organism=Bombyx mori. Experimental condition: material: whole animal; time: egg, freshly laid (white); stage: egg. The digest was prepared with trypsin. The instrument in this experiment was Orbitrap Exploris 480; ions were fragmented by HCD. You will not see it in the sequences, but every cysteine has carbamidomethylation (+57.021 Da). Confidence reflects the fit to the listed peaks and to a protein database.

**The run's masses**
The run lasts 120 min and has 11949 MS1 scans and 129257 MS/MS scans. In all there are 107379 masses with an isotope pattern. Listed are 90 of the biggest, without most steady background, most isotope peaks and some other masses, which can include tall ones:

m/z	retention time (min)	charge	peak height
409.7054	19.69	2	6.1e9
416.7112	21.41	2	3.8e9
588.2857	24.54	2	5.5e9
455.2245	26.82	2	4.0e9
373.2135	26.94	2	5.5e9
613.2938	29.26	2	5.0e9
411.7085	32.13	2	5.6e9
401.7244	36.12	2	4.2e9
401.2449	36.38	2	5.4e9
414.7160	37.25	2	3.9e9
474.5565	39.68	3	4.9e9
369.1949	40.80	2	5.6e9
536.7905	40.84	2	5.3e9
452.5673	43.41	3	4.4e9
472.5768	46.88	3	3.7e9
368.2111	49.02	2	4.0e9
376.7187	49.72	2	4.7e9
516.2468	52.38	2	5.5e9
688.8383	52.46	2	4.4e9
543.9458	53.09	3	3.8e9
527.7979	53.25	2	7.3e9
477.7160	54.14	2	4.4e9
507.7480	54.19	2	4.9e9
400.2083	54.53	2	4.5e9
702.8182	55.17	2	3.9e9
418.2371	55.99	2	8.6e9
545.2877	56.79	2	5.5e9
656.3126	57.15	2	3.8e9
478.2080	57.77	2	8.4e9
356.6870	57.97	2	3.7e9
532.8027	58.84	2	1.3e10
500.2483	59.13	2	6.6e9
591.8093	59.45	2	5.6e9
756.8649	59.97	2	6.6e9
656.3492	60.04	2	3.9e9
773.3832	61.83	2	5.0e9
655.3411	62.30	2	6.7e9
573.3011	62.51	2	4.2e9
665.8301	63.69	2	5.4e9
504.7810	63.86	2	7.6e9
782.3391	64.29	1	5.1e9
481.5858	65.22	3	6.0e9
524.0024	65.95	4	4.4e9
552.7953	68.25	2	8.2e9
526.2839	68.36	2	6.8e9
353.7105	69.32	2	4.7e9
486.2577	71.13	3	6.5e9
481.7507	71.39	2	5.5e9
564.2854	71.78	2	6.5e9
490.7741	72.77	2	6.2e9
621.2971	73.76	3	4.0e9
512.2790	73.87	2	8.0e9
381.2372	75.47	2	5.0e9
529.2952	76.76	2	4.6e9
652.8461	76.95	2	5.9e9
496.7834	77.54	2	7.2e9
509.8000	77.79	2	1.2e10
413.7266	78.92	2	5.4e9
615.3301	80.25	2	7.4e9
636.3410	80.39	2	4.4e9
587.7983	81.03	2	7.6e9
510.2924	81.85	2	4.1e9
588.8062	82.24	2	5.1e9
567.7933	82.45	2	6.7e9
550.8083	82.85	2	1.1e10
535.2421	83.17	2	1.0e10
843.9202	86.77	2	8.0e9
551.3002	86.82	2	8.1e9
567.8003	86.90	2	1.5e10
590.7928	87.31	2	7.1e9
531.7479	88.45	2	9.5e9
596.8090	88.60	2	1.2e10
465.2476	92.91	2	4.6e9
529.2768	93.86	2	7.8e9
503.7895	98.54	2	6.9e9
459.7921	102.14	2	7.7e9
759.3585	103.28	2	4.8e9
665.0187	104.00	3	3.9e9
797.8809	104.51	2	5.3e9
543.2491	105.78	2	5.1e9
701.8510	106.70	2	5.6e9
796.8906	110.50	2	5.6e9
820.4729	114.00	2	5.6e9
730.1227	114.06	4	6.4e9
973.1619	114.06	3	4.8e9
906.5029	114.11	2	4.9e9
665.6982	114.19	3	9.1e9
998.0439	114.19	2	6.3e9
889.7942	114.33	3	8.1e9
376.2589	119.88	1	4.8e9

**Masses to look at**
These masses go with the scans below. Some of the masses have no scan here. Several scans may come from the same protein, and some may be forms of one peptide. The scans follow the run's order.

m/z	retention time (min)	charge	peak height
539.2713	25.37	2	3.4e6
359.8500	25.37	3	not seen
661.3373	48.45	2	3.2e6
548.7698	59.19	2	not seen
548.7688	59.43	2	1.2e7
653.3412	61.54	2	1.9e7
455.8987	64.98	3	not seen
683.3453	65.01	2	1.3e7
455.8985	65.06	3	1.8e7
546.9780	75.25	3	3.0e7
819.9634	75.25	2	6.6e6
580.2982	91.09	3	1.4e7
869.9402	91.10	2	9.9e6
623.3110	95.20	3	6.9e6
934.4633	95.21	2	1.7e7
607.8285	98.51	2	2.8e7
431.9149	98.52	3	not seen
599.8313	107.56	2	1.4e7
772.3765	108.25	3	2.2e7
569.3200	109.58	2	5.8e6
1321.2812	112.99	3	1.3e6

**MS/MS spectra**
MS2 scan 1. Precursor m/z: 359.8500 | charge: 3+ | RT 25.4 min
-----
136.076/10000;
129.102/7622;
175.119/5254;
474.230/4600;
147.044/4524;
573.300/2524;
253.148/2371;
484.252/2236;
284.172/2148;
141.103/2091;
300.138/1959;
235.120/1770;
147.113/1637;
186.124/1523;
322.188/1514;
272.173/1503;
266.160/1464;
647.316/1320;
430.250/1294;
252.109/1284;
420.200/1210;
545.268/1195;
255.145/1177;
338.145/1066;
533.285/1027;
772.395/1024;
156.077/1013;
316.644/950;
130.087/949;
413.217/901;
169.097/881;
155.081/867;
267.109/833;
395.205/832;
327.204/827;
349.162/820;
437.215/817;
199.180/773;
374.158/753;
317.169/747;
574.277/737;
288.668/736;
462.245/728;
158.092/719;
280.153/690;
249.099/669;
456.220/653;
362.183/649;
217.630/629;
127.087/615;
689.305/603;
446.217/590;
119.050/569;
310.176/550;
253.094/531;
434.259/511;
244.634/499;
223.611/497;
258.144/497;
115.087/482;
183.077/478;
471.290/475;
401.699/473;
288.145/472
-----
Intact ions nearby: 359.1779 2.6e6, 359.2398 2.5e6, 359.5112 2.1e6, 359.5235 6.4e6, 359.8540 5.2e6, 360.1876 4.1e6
Candidate: APHNLADSPR [good, 90%]
Source protein: Serpin-32 (C0J8I1)
Matched peaks:
a2 141.103
y1-17 158.092
b2 169.097
y1 175.119
y2-17 255.145
y2 272.173
b3-18 288.145
int PHN 349.162
b4 420.200
y4-18 456.220
int PHNL 462.245
y4 474.230
b5 533.285
y5 545.268
y7 772.395

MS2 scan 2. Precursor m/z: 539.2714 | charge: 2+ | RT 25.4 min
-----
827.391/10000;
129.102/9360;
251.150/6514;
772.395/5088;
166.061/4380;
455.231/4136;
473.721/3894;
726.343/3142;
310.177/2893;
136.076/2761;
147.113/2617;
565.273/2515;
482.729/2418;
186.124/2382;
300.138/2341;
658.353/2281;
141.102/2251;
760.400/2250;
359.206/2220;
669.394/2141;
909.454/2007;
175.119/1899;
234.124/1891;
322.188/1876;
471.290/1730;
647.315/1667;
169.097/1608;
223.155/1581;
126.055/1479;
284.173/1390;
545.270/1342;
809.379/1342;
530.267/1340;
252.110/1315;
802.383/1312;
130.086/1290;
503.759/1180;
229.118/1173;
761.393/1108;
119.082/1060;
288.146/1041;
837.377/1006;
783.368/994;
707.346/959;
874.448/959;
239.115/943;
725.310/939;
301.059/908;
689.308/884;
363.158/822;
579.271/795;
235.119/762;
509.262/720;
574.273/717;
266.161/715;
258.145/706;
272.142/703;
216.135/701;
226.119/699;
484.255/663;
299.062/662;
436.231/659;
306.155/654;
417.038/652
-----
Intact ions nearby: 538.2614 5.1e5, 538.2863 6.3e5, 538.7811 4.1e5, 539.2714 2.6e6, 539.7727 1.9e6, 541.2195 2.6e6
The same neutral mass as scan 1, at another charge and at about the same time. The peaks in common include scan 1's b2, y1, y5 and y7.
Candidate: APHNLADSPR [good, 90%]
Source protein: Serpin-32 (C0J8I1)
Matched peaks:
a2 141.102
b2 169.097
y1 175.119
b3-18 288.146
b3 306.155
y3 359.206
int HNLA 436.231
y8^2 455.231
y9^2 503.759
precursor-18^2 530.267
y5 545.270
y6 658.353
y7 772.395
y8 909.454

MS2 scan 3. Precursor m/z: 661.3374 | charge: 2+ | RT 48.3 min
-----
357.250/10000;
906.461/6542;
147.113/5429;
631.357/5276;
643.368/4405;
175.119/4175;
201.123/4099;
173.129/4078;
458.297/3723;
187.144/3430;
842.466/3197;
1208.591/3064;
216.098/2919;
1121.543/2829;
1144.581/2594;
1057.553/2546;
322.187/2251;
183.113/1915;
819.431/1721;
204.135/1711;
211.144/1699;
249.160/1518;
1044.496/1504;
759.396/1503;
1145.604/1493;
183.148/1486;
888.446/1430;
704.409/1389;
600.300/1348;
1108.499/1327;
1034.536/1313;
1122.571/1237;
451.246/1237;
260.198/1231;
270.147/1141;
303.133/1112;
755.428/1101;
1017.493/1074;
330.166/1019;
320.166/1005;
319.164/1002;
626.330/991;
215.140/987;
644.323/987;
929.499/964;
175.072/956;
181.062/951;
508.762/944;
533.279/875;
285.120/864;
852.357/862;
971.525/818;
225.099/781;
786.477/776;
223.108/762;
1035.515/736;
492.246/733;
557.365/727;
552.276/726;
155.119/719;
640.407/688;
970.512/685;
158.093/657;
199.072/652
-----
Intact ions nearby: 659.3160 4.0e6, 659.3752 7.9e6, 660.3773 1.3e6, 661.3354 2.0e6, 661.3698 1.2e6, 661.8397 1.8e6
Candidate: ISSQSDM(+15.99)VTPLK [firm, 99%]
Source protein: Serpin-32 (C0J8I1)
Matched peaks:
y1 147.113
a2 173.129
int SS 175.072
b2-18 183.113
int PL-28 183.148
b2 201.123
int PL 211.144
int SQ 216.098
y2 260.198
b3-18 270.147
y3 357.250
y4 458.297
y9-18^2 508.762
y10-18^2 552.276
y5 557.365
y6-64 640.407
y6 704.409
y7-64 755.428
y7 819.431
y8-64 842.466
y8-18 888.446
y8 906.461
y9-17 1017.493
y10-64 1057.553
y10 1121.543
y11-64 1144.581
y11 1208.591

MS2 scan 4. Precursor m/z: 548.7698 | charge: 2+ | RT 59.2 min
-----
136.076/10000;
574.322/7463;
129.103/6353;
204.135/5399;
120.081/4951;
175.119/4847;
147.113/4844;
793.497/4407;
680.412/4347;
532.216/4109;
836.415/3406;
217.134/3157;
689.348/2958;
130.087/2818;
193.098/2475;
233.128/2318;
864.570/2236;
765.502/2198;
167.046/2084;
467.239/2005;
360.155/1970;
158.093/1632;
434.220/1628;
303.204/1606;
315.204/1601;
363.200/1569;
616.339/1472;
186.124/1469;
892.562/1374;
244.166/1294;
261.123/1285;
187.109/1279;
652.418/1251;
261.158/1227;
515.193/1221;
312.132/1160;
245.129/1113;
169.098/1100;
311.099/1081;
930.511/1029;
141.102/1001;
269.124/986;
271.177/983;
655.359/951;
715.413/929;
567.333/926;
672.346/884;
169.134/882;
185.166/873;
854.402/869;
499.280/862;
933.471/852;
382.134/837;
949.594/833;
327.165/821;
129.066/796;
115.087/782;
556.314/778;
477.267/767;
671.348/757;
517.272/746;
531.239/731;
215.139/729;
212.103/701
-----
Candidate: YPFDPTQTK [firm, 99%]
Source protein: Serpin-32 (C0J8I1)
Matched peaks:
F immonium 120.081
y1-18 129.103
y1-17 130.087
Y immonium 136.076
y1 147.113
a2 233.128
b2 261.123
int PTQ 327.165
int PFD 360.155
y8^2 467.239
y4 477.267
y5-18 556.314
y5 574.322
y6 689.348
y7 836.415
y8 933.471

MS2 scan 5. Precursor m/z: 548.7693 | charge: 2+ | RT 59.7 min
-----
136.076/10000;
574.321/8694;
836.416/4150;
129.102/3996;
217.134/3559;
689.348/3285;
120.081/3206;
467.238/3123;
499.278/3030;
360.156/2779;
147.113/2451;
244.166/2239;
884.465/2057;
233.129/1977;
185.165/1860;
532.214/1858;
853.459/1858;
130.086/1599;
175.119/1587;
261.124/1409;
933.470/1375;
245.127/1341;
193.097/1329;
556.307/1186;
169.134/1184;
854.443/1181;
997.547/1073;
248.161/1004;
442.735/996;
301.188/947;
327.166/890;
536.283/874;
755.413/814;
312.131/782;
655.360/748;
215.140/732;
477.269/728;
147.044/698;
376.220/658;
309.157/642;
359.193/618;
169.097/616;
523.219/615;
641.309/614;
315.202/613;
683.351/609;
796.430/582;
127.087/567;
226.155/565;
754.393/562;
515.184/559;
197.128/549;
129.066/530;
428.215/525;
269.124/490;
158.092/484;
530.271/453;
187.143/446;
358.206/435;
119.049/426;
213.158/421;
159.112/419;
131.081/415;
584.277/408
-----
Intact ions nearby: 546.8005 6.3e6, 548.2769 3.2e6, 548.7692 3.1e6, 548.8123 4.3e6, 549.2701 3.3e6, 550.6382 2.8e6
The same precursor as scan 4. Shared peaks include that scan's b2, y1, y4, y5, y6, y7, y8 and y8^2.
Candidate: YPFDPTQTK [firm, 99%]
Source protein: Serpin-32 (C0J8I1)
Matched peaks:
F immonium 120.081
y1-18 129.102
y1-17 130.086
Y immonium 136.076
y1 147.113
int PF-28 217.134
a2 233.129
int PF 245.127
y2 248.161
b2 261.124
int PTQ-18 309.157
int PTQ 327.166
y3-18 358.206
y3-17 359.193
int PFD 360.156
y3 376.220
int PTQT 428.215
y8^2 467.238
y4 477.269
b4 523.219
y5-18 556.307
y5 574.321
y6 689.348
y7 836.416
y8 933.470

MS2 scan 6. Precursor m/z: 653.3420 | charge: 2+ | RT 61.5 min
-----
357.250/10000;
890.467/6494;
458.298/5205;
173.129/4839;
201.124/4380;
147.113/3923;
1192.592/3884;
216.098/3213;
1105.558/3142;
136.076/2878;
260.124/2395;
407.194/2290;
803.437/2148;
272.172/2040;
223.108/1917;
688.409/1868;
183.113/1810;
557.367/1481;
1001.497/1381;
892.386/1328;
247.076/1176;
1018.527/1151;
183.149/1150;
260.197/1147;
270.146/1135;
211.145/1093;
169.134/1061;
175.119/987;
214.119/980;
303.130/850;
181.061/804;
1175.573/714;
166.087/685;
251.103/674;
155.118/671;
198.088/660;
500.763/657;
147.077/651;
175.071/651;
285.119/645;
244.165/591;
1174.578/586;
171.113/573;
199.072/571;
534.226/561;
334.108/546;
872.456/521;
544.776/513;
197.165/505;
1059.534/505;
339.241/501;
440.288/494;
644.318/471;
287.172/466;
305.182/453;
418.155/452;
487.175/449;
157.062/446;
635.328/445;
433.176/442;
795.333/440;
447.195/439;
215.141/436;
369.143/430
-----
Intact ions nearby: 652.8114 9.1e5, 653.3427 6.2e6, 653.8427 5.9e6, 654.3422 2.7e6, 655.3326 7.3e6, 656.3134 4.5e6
Against scan 3, this peptide measures about 15.99 Da lighter. Shared peaks include scan 3's b2, y1, y2, y3, y4 and y5. Moved by the same mass: scan 3's y6 to 688.409, y7 to 803.437, y8 to 890.467, y10 to 1105.558, y11 to 1192.592.
Candidate: ISSQSDMVTPLK [firm, 99%]
Source protein: Serpin-32 (C0J8I1)
Matched peaks:
int SS-28 147.077
y1 147.113
int SS-18 157.062
a2 173.129
int SS 175.071
b2-18 183.113
int PL-28 183.149
int SQ-18 198.088
b2 201.124
int PL 211.145
int SQ 216.098
int DM 247.076
y2 260.197
b3-18 270.146
int SSQ-18 285.119
int SSQ 303.130
int SDM 334.108
y3-18 339.241
y3 357.250
int SQSD 418.155
int SDMV 433.176
y4-18 440.288
int DMVT 447.195
y4 458.298
y9-18^2 500.763
y5 557.367
y6 688.409
y7 803.437
y8-18 872.456
y8 890.467
y9-17 1001.497
y9 1018.527
y10 1105.558
y11-18 1174.578
y11-17 1175.573
y11 1192.592

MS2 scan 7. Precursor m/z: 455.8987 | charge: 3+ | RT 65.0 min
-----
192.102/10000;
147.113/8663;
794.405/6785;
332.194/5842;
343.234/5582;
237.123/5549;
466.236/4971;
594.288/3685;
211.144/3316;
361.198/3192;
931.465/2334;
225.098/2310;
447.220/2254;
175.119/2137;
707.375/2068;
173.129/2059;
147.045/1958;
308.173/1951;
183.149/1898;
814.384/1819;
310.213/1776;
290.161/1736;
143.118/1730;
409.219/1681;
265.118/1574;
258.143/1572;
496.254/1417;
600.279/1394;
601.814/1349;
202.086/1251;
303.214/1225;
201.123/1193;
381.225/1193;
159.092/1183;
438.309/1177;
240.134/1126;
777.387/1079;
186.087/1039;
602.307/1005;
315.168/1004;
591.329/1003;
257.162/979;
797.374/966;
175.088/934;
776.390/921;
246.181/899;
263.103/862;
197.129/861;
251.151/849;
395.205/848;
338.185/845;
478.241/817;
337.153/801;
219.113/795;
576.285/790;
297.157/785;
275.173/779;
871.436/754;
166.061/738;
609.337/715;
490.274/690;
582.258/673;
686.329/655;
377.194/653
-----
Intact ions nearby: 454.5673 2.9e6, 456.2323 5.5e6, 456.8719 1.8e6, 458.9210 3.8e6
Candidate: YTGIHSIFDGQK [firm, 99%]
Source protein: Serpin-32 (C0J8I1)
Matched peaks:
y1 147.113
int SI-28 173.129
int GQ 186.087
int SI 201.123
int HS 225.098
a2 237.123
int IH 251.151
y2-18 257.162
y2-17 258.143
int FD 263.103
b2 265.118
y2 275.173
int GIH 308.173
y3-17 315.168
y3 332.194
int IHS 338.185
int GIHS 395.205
int TGIH 409.219
y4 447.220
y8^2 466.236
y5 594.288
y11^2 601.814
y6 707.375
y7-18 776.390
y7-17 777.387
y7 794.405
y8 931.465

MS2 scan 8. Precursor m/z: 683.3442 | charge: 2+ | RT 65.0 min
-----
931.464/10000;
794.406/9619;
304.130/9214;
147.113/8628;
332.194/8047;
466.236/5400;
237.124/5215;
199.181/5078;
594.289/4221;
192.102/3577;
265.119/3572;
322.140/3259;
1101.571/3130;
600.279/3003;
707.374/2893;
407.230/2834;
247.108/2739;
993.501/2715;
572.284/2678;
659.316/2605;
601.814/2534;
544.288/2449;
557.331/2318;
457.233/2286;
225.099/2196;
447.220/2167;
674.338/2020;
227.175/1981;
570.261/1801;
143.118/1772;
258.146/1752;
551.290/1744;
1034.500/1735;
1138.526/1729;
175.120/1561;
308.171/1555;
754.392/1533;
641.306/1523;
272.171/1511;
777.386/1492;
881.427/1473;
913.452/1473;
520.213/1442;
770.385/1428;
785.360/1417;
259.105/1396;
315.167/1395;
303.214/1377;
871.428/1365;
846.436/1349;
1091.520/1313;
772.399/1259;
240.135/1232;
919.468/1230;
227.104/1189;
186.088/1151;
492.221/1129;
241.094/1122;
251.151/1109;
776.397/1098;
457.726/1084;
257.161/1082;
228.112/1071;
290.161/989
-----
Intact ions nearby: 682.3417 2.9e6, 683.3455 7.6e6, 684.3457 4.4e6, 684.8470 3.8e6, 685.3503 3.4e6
The same neutral mass as scan 7, at another charge and at about the same time. Shared peaks include that scan's y3, y4, y5, y6, y7, y8, y8^2 and y11^2.
Candidate: YTGIHSIFDGQK [firm, 99%]
Source protein: Serpin-32 (C0J8I1)
Matched peaks:
y1 147.113
int GQ 186.088
int HS 225.099
a2 237.124
b2-18 247.108
int IH 251.151
y2-18 257.161
y2-17 258.146
b2 265.119
b3-18 304.130
int GIH 308.171
y3-17 315.167
b3 322.140
y3 332.194
y4 447.220
y8-18^2 457.233
y8-17^2 457.726
y8^2 466.236
a5 544.288
y10^2 551.290
b5 572.284
y5 594.289
y11^2 601.814
b6-18 641.306
b6 659.316
precursor-18^2 674.338
y6 707.374
b7-18 754.392
b7 772.399
y7-18 776.397
y7-17 777.386
y7 794.406
y8-18 913.452
b8 919.468
y8 931.464
b9 1034.500
b10 1091.520
y10 1101.571

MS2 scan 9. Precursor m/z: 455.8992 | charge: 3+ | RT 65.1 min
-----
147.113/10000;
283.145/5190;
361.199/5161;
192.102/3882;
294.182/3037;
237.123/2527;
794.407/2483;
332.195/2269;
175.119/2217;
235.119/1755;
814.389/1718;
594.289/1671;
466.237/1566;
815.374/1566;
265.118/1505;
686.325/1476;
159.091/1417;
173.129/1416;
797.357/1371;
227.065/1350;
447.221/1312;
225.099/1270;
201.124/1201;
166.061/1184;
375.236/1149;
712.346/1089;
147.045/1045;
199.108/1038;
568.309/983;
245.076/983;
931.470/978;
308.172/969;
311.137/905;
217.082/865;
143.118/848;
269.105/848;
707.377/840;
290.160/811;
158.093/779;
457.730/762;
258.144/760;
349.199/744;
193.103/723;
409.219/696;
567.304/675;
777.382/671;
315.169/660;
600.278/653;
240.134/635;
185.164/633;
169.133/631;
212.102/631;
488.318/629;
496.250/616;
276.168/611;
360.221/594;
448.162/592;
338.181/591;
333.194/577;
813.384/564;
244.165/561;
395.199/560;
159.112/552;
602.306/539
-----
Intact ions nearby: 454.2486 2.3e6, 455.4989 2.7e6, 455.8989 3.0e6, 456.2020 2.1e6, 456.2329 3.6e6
The same precursor as scan 7 and at about the same time. Shared peaks include scan 7's y1, y3, y4, y5, y6, y7, y8 and y8^2.
Candidate: YTGIHSIFDGQK [firm, 99%]
Source protein: Serpin-32 (C0J8I1)
Matched peaks:
y1 147.113
a2 237.123
y2-17 258.144
b2 265.118
int GIH 308.172
y3-17 315.169
y3 332.195
int IHS 338.181
int TGIH 409.219
y4 447.221
y8^2 466.237
y5 594.289
y6 707.377
y7-17 777.382
y7 794.407
y8 931.470

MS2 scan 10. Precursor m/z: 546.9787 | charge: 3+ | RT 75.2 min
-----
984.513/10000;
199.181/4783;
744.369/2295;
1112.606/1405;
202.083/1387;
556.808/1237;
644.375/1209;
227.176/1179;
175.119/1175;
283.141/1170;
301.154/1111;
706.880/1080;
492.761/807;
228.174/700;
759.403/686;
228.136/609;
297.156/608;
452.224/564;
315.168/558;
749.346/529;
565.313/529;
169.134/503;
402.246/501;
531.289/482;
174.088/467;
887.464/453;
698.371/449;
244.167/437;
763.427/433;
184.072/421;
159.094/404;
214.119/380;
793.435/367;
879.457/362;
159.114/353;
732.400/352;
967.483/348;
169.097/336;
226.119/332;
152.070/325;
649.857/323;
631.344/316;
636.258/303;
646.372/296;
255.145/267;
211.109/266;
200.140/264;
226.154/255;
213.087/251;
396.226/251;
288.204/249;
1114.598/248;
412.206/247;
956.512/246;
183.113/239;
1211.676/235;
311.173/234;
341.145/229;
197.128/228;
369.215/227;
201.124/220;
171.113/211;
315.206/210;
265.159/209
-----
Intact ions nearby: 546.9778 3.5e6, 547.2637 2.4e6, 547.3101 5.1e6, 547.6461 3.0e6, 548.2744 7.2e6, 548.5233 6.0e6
Candidate: ILNSVKPQDLENLR [firm, 99%]
Source protein: Serpin-32 (C0J8I1)
Matched peaks:
int NS-28 174.088
y1 175.119
int NS-18 184.072
a2 199.181
int LN-28 200.140
int NS 202.083
int PQ 226.119
int KP 226.154
b2 227.176
int LN 228.136
int NSV-18 283.141
y2 288.204
int LNS-18 297.156
int NSV 301.154
int LNS 315.168
int PQD 341.145
y3 402.246
y8^2 492.761
y4 531.289
y9^2 556.808
y5 644.375
y11^2 649.857
y12-17^2 698.371
y12^2 706.880
y6 759.403
y13^2 763.427
y7 887.464
y8-17 967.483
y8 984.513
y9 1112.606
y10 1211.676

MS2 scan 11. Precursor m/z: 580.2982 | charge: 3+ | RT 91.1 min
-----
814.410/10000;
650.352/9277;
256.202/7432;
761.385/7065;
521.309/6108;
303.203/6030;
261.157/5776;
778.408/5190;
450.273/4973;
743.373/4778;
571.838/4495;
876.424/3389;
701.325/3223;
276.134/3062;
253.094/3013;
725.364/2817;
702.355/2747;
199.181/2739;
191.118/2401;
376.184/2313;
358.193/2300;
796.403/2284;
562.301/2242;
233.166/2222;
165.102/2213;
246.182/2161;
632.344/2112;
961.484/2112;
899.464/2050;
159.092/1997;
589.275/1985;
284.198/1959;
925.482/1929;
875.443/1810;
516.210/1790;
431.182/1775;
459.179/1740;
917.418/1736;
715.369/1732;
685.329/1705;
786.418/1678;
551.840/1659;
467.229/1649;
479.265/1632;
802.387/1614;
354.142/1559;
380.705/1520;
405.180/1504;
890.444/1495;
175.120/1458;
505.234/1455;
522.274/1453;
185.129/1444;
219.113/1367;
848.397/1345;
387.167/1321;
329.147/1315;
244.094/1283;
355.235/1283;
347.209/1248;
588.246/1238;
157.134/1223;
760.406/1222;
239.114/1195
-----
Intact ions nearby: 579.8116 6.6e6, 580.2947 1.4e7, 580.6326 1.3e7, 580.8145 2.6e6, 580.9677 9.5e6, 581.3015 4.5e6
Candidate: LLDHTYAFQEAFGVK [firm, 99%]
Source protein: Serpin-32 (C0J8I1)
Matched peaks:
int AF-28 191.118
a2 199.181
int AF 219.113
int HT 239.114
y2 246.182
int DH 253.094
y5^2 261.157
int FQ 276.134
y3 303.203
int QEA 329.147
int DHT 354.142
y7-18^2 380.705
int FQE-18 387.167
int FQE 405.180
y4 450.273
int LDHT 467.229
b4 479.265
y5 521.309
b5-18 562.301
y6-18 632.344
y6 650.352
b6-18 725.364
b6 743.373
y7-18 760.406
y7-17 761.385
y7 778.408
a7 786.418
b7-18 796.403
b7 814.410
y8 925.482
b8 961.484

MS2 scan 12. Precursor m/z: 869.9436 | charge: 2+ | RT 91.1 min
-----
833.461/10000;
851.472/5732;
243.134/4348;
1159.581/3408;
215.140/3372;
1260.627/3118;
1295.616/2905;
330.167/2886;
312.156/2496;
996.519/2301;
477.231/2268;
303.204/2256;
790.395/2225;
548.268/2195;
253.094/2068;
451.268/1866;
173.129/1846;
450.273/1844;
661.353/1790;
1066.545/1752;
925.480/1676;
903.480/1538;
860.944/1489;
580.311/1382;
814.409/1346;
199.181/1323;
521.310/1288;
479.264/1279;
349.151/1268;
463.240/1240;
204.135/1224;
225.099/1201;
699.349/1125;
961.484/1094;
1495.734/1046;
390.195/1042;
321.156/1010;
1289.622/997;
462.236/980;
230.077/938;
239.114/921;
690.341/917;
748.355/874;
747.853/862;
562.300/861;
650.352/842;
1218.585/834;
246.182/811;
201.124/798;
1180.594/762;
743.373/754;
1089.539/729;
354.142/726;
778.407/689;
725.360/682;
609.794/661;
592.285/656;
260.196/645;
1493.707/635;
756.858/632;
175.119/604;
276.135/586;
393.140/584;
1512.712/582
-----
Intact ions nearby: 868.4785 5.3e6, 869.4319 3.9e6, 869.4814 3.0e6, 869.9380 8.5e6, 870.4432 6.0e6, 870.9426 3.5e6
The same neutral mass as scan 11, at another charge and at about the same time. Recurring here: scan 11's b8, y2, y3, y4, y5, y6, y7 and y8.
Candidate: LLDHTYAFQEAFGVK [firm, 99%]
Source protein: Serpin-32 (C0J8I1)
Matched peaks:
a2 199.181
y2 246.182
int AFG 276.135
y3 303.204
int DHT 354.142
y4 450.273
a4 451.268
y8^2 463.240
b4 479.264
y5 521.310
b5-18 562.300
b5 580.311
b10^2 609.794
y6 650.352
y12-18^2 690.341
y12^2 699.349
b6-18 725.360
b6 743.373
y13-18^2 747.853
y13-17^2 748.355
y13^2 756.858
y7 778.407
b7 814.409
precursor-18^2 860.944
y8 925.480
b8 961.484
y9 996.519
b9 1089.539
y10 1159.581
b10 1218.585
y11 1260.627
b11 1289.622
b13 1493.707
y13 1512.712

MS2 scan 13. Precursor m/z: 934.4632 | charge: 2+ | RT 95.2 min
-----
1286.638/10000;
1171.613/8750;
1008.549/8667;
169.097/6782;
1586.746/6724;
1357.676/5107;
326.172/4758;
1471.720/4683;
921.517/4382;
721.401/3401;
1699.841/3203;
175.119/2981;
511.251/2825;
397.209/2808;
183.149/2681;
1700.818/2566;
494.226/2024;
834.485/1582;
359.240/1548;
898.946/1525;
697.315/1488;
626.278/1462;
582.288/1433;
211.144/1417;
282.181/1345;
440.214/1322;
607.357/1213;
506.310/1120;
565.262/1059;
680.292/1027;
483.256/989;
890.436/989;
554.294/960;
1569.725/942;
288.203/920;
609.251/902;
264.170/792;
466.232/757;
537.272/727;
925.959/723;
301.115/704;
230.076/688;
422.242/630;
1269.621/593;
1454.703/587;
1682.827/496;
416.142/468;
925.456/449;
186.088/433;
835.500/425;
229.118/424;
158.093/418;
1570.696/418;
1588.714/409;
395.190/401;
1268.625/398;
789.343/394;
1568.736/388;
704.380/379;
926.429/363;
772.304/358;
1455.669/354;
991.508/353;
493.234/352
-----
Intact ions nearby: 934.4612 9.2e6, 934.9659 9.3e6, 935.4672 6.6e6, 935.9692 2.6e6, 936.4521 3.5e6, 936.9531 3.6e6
Candidate: APLDNADYSSINTFALR [firm, 99%]
Source protein: Serpin-32 (C0J8I1)
Matched peaks:
y1-17 158.093
b2 169.097
y1 175.119
int PL-28 183.149
int NA 186.088
int PL 211.144
int LD 229.118
int DN 230.076
b3-18 264.170
b3 282.181
y2 288.203
int DNA 301.115
int PLD 326.172
y3 359.240
b4 397.209
int DNAD 416.142
int PLDN 440.214
a5 483.256
b5-17 494.226
y4 506.310
b5 511.251
a6 554.294
b6-17 565.262
b6 582.288
y5 607.357
int PLDNAD 626.278
b7-17 680.292
b7 697.315
y6-17 704.380
y6 721.401
y7 834.485
y16-17^2 890.436
y16^2 898.946
y8 921.517
precursor-18^2 925.456
precursor-17^2 925.959
y9 1008.549
y10 1171.613
y11-18 1268.625
y11-17 1269.621
y11 1286.638
y12 1357.676
y13-17 1454.703
y13 1471.720
y14-18 1568.736
y14-17 1569.725
y14 1586.746
y15 1699.841

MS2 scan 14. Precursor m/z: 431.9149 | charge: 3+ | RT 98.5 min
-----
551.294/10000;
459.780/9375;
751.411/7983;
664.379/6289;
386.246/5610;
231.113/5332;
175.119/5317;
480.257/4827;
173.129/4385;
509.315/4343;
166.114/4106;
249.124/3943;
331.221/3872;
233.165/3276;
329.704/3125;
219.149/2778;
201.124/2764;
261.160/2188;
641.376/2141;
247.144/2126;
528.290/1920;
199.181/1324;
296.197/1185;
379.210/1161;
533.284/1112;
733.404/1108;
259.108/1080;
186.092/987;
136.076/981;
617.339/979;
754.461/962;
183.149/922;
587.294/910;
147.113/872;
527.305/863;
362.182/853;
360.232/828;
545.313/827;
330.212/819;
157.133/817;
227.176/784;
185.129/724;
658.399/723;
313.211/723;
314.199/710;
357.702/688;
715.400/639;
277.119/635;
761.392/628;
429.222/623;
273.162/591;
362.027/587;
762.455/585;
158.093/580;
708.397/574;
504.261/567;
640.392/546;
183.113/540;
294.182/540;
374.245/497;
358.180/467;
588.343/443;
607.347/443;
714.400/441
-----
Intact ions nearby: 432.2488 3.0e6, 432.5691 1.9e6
Candidate: EFVFLIVDRR [firm, 99%]
Source protein: Serpin-32 (C0J8I1)
Matched peaks:
y1-17 158.093
y2^2 166.114
y1 175.119
int LI-28 199.181
int FV-28 219.149
int LI 227.176
int FL-28 233.165
int FV 247.144
a2 249.124
b2-18 259.108
int FL 261.160
y4^2 273.162
b2 277.119
y2-18 313.211
y5^2 329.704
y2 331.221
b3-18 358.180
int FLI 374.245
y6^2 386.246
y3-17 429.222
y7^2 459.780
y8^2 509.315
y4-18 527.305
y4-17 528.290
y4 545.313
y5-18 640.392
y5-17 641.376
y5 658.399
y6-17 754.461

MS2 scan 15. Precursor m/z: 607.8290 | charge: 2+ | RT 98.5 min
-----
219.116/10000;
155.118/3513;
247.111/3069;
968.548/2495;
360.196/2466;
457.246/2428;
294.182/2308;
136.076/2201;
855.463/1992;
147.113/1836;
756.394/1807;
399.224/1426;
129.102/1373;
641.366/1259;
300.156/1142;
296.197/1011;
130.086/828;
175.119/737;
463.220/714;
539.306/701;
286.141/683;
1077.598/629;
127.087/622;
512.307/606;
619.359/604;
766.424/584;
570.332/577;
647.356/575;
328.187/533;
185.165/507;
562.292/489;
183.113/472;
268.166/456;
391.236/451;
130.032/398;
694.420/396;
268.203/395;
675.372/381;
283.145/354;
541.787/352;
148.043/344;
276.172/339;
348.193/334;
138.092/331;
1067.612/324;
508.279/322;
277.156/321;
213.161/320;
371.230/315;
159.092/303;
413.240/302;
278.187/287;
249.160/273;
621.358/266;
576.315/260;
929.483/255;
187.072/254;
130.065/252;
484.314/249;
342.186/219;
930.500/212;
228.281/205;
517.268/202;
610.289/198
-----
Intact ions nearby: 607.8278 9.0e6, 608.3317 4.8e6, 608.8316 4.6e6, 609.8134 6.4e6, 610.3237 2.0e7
Candidate: M(+15.99)VLVDALYFK [firm, 99%]
Source protein: Serpin-32 (C0J8I1)
Matched peaks:
y1-18 129.102
y1-17 130.086
Y immonium 136.076
y1 147.113
b2-64 183.113
int VL-28 185.165
int DA 187.072
int VL 213.161
a2 219.116
b2 247.111
y2-18 276.172
y2-17 277.156
int VDA 286.141
y2 294.182
b3-64 296.197
int DAL 300.156
int LVD 328.187
b3-18 342.186
int ALY 348.193
b3 360.196
int LVDA 399.224
y3 457.246
int DALY 463.220
y4 570.332
y5 641.366
y6 756.394
y7 855.463
y8 968.548
y9 1067.612

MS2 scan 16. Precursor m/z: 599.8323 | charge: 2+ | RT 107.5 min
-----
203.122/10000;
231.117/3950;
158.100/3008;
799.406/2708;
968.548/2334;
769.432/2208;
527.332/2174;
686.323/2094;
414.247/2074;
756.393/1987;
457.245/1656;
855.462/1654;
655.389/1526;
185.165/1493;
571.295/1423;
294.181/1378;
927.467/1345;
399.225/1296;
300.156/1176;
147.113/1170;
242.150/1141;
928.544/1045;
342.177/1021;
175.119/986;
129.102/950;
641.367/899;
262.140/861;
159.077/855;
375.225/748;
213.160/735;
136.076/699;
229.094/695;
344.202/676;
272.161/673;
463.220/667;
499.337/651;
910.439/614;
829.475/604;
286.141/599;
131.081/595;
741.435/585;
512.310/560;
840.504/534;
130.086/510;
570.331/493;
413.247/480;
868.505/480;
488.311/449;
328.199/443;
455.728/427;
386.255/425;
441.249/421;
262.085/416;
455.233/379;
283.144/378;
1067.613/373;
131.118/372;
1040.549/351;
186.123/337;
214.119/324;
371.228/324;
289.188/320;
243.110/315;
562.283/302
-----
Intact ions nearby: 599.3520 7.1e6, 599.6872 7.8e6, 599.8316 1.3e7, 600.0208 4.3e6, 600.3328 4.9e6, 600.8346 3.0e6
Compared with scan 15, the neutral mass is about 15.99 Da lighter. Recurring here: scan 15's y2, y3, y4, y5, y6, y7, y8 and y9. Shifted by that mass: scan 15's b2 to 231.117, b3 to 344.202.
Candidate: MVLVDALYFK [firm, 99%]
Source protein: Serpin-32 (C0J8I1)
Matched peaks:
y1-18 129.102
y1-17 130.086
Y immonium 136.076
y1 147.113
a2 203.122
b2 231.117
int VDA 286.141
y2 294.181
int DAL 300.156
b3 344.202
int LVDA 399.225
y3 457.245
int DALY 463.220
y4 570.331
y5 641.367
y6 756.393
y7 855.462
y8 968.548
y9 1067.613

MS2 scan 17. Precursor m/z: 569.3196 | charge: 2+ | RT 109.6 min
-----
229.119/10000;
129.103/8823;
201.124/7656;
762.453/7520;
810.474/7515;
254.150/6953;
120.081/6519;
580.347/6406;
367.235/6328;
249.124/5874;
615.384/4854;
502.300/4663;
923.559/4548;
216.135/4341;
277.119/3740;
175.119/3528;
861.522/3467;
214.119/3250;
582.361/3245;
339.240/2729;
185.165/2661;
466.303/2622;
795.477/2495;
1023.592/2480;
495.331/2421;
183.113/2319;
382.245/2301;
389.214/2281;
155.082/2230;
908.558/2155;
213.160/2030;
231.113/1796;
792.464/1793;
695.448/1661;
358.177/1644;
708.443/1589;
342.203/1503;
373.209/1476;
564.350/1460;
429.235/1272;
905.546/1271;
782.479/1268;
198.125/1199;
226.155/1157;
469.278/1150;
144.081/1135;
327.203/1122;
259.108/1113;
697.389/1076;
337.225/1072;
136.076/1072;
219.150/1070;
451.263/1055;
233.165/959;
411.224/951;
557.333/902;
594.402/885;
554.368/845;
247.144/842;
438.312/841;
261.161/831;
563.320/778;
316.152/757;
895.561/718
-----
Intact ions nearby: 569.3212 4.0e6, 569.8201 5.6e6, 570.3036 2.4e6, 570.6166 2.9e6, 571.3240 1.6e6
Compared with scan 14, this peptide measures about 156.10 Da lighter. The peaks in common include scan 14's b2 and y1. Shifted by that mass: scan 14's y4 to 389.214 (y3 here), y5 to 502.300 (y4 here).
Candidate: EFVFLIVDR [firm, 99%]
Source protein: Serpin-32 (C0J8I1)
Matched peaks:
F immonium 120.081
y1 175.119
a2 249.124
b2-18 259.108
b2 277.119
b3-18 358.177
y3 389.214
y4 502.300
y5 615.384
y6 762.453
y7 861.522

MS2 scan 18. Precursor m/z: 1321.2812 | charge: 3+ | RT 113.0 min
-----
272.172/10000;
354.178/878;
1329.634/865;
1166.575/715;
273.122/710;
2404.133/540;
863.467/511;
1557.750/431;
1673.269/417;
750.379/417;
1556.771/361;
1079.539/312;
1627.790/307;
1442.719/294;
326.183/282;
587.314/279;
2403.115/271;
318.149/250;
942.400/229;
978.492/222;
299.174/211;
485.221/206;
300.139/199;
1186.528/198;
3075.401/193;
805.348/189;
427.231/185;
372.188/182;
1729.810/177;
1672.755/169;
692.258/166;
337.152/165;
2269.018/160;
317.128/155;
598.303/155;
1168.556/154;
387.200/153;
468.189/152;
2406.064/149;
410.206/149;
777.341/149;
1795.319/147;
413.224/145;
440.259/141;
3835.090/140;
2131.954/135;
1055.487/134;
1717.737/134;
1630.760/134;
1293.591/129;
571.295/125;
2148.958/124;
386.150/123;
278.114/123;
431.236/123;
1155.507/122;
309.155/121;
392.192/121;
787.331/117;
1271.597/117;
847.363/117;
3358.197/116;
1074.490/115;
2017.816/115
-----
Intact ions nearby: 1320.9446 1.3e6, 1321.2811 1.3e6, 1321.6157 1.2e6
Candidate: GQSVMLSDCSLEIHPEFCELANLYSTDIYTVDPR via the M+2 peak [fair, 70%]; alternatively GQSVMLSDCSLEIHPEFCELAN(+0.98)LYSTDIYTVDPR via the M+1 peak [speculative, 15%]
Source protein: Serpin-32 (C0J8I1)
Matched peaks for the leading candidate:
y2 272.172
b3 273.122
int LAN 299.174
int SVM-18 300.139
int SVM 318.149
b4-18 354.178
b4 372.188
y3 387.200
int SVML 431.236
b5-18 485.221
y5 587.314
b6-18 598.303
y6 750.379
y7 863.467
y8 978.492
y9 1079.539
y10 1166.575
y11 1329.634
y12 1442.719
y13 1556.771
y14 1627.790
y28^2 1672.755
y28^2 13C 1673.269
y20 2403.115
y20 13C 2404.133

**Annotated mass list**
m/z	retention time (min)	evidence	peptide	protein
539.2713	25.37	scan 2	APHNLADSPR	Serpin-32 (C0J8I1)
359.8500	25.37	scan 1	APHNLADSPR	Serpin-32 (C0J8I1)
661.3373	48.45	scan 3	ISSQSDM(+15.99)VTPLK	Serpin-32 (C0J8I1)
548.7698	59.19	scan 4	YPFDPTQTK	Serpin-32 (C0J8I1)
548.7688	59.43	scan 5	YPFDPTQTK	Serpin-32 (C0J8I1)
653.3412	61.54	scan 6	ISSQSDMVTPLK	Serpin-32 (C0J8I1)
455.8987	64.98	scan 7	YTGIHSIFDGQK	Serpin-32 (C0J8I1)
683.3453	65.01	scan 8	YTGIHSIFDGQK	Serpin-32 (C0J8I1)
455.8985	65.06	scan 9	YTGIHSIFDGQK	Serpin-32 (C0J8I1)
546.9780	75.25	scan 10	ILNSVKPQDLENLR	Serpin-32 (C0J8I1)
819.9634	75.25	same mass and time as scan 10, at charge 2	ILNSVKPQDLENLR	Serpin-32 (C0J8I1)
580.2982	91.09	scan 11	LLDHTYAFQEAFGVK	Serpin-32 (C0J8I1)
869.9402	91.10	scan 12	LLDHTYAFQEAFGVK	Serpin-32 (C0J8I1)
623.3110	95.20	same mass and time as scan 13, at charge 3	APLDNADYSSINTFALR	Serpin-32 (C0J8I1)
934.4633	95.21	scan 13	APLDNADYSSINTFALR	Serpin-32 (C0J8I1)
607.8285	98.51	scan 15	M(+15.99)VLVDALYFK	Serpin-32 (C0J8I1)
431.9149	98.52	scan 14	EFVFLIVDRR	Serpin-32 (C0J8I1)
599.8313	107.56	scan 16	MVLVDALYFK	Serpin-32 (C0J8I1)
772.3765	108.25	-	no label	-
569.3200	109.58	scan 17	EFVFLIVDR	Serpin-32 (C0J8I1)
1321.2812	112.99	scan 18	GQSVMLSDCSLEIHPEFCELANLYSTDIYTVDPR via the M+2 peak (uncertain)	Serpin-32 (C0J8I1)

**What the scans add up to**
- Scans 1, 2, 3, 4, 5, 6, 7, 8, 9, 10, 11, 12, 13, 14, 15, 16, 17 and 18: 11 peptides of Serpin-32 (C0J8I1). These scans cover residues 15-46, 109-142, 163-186, 191-199, 221-230, 294-317 and 370-379 of its 395 residues.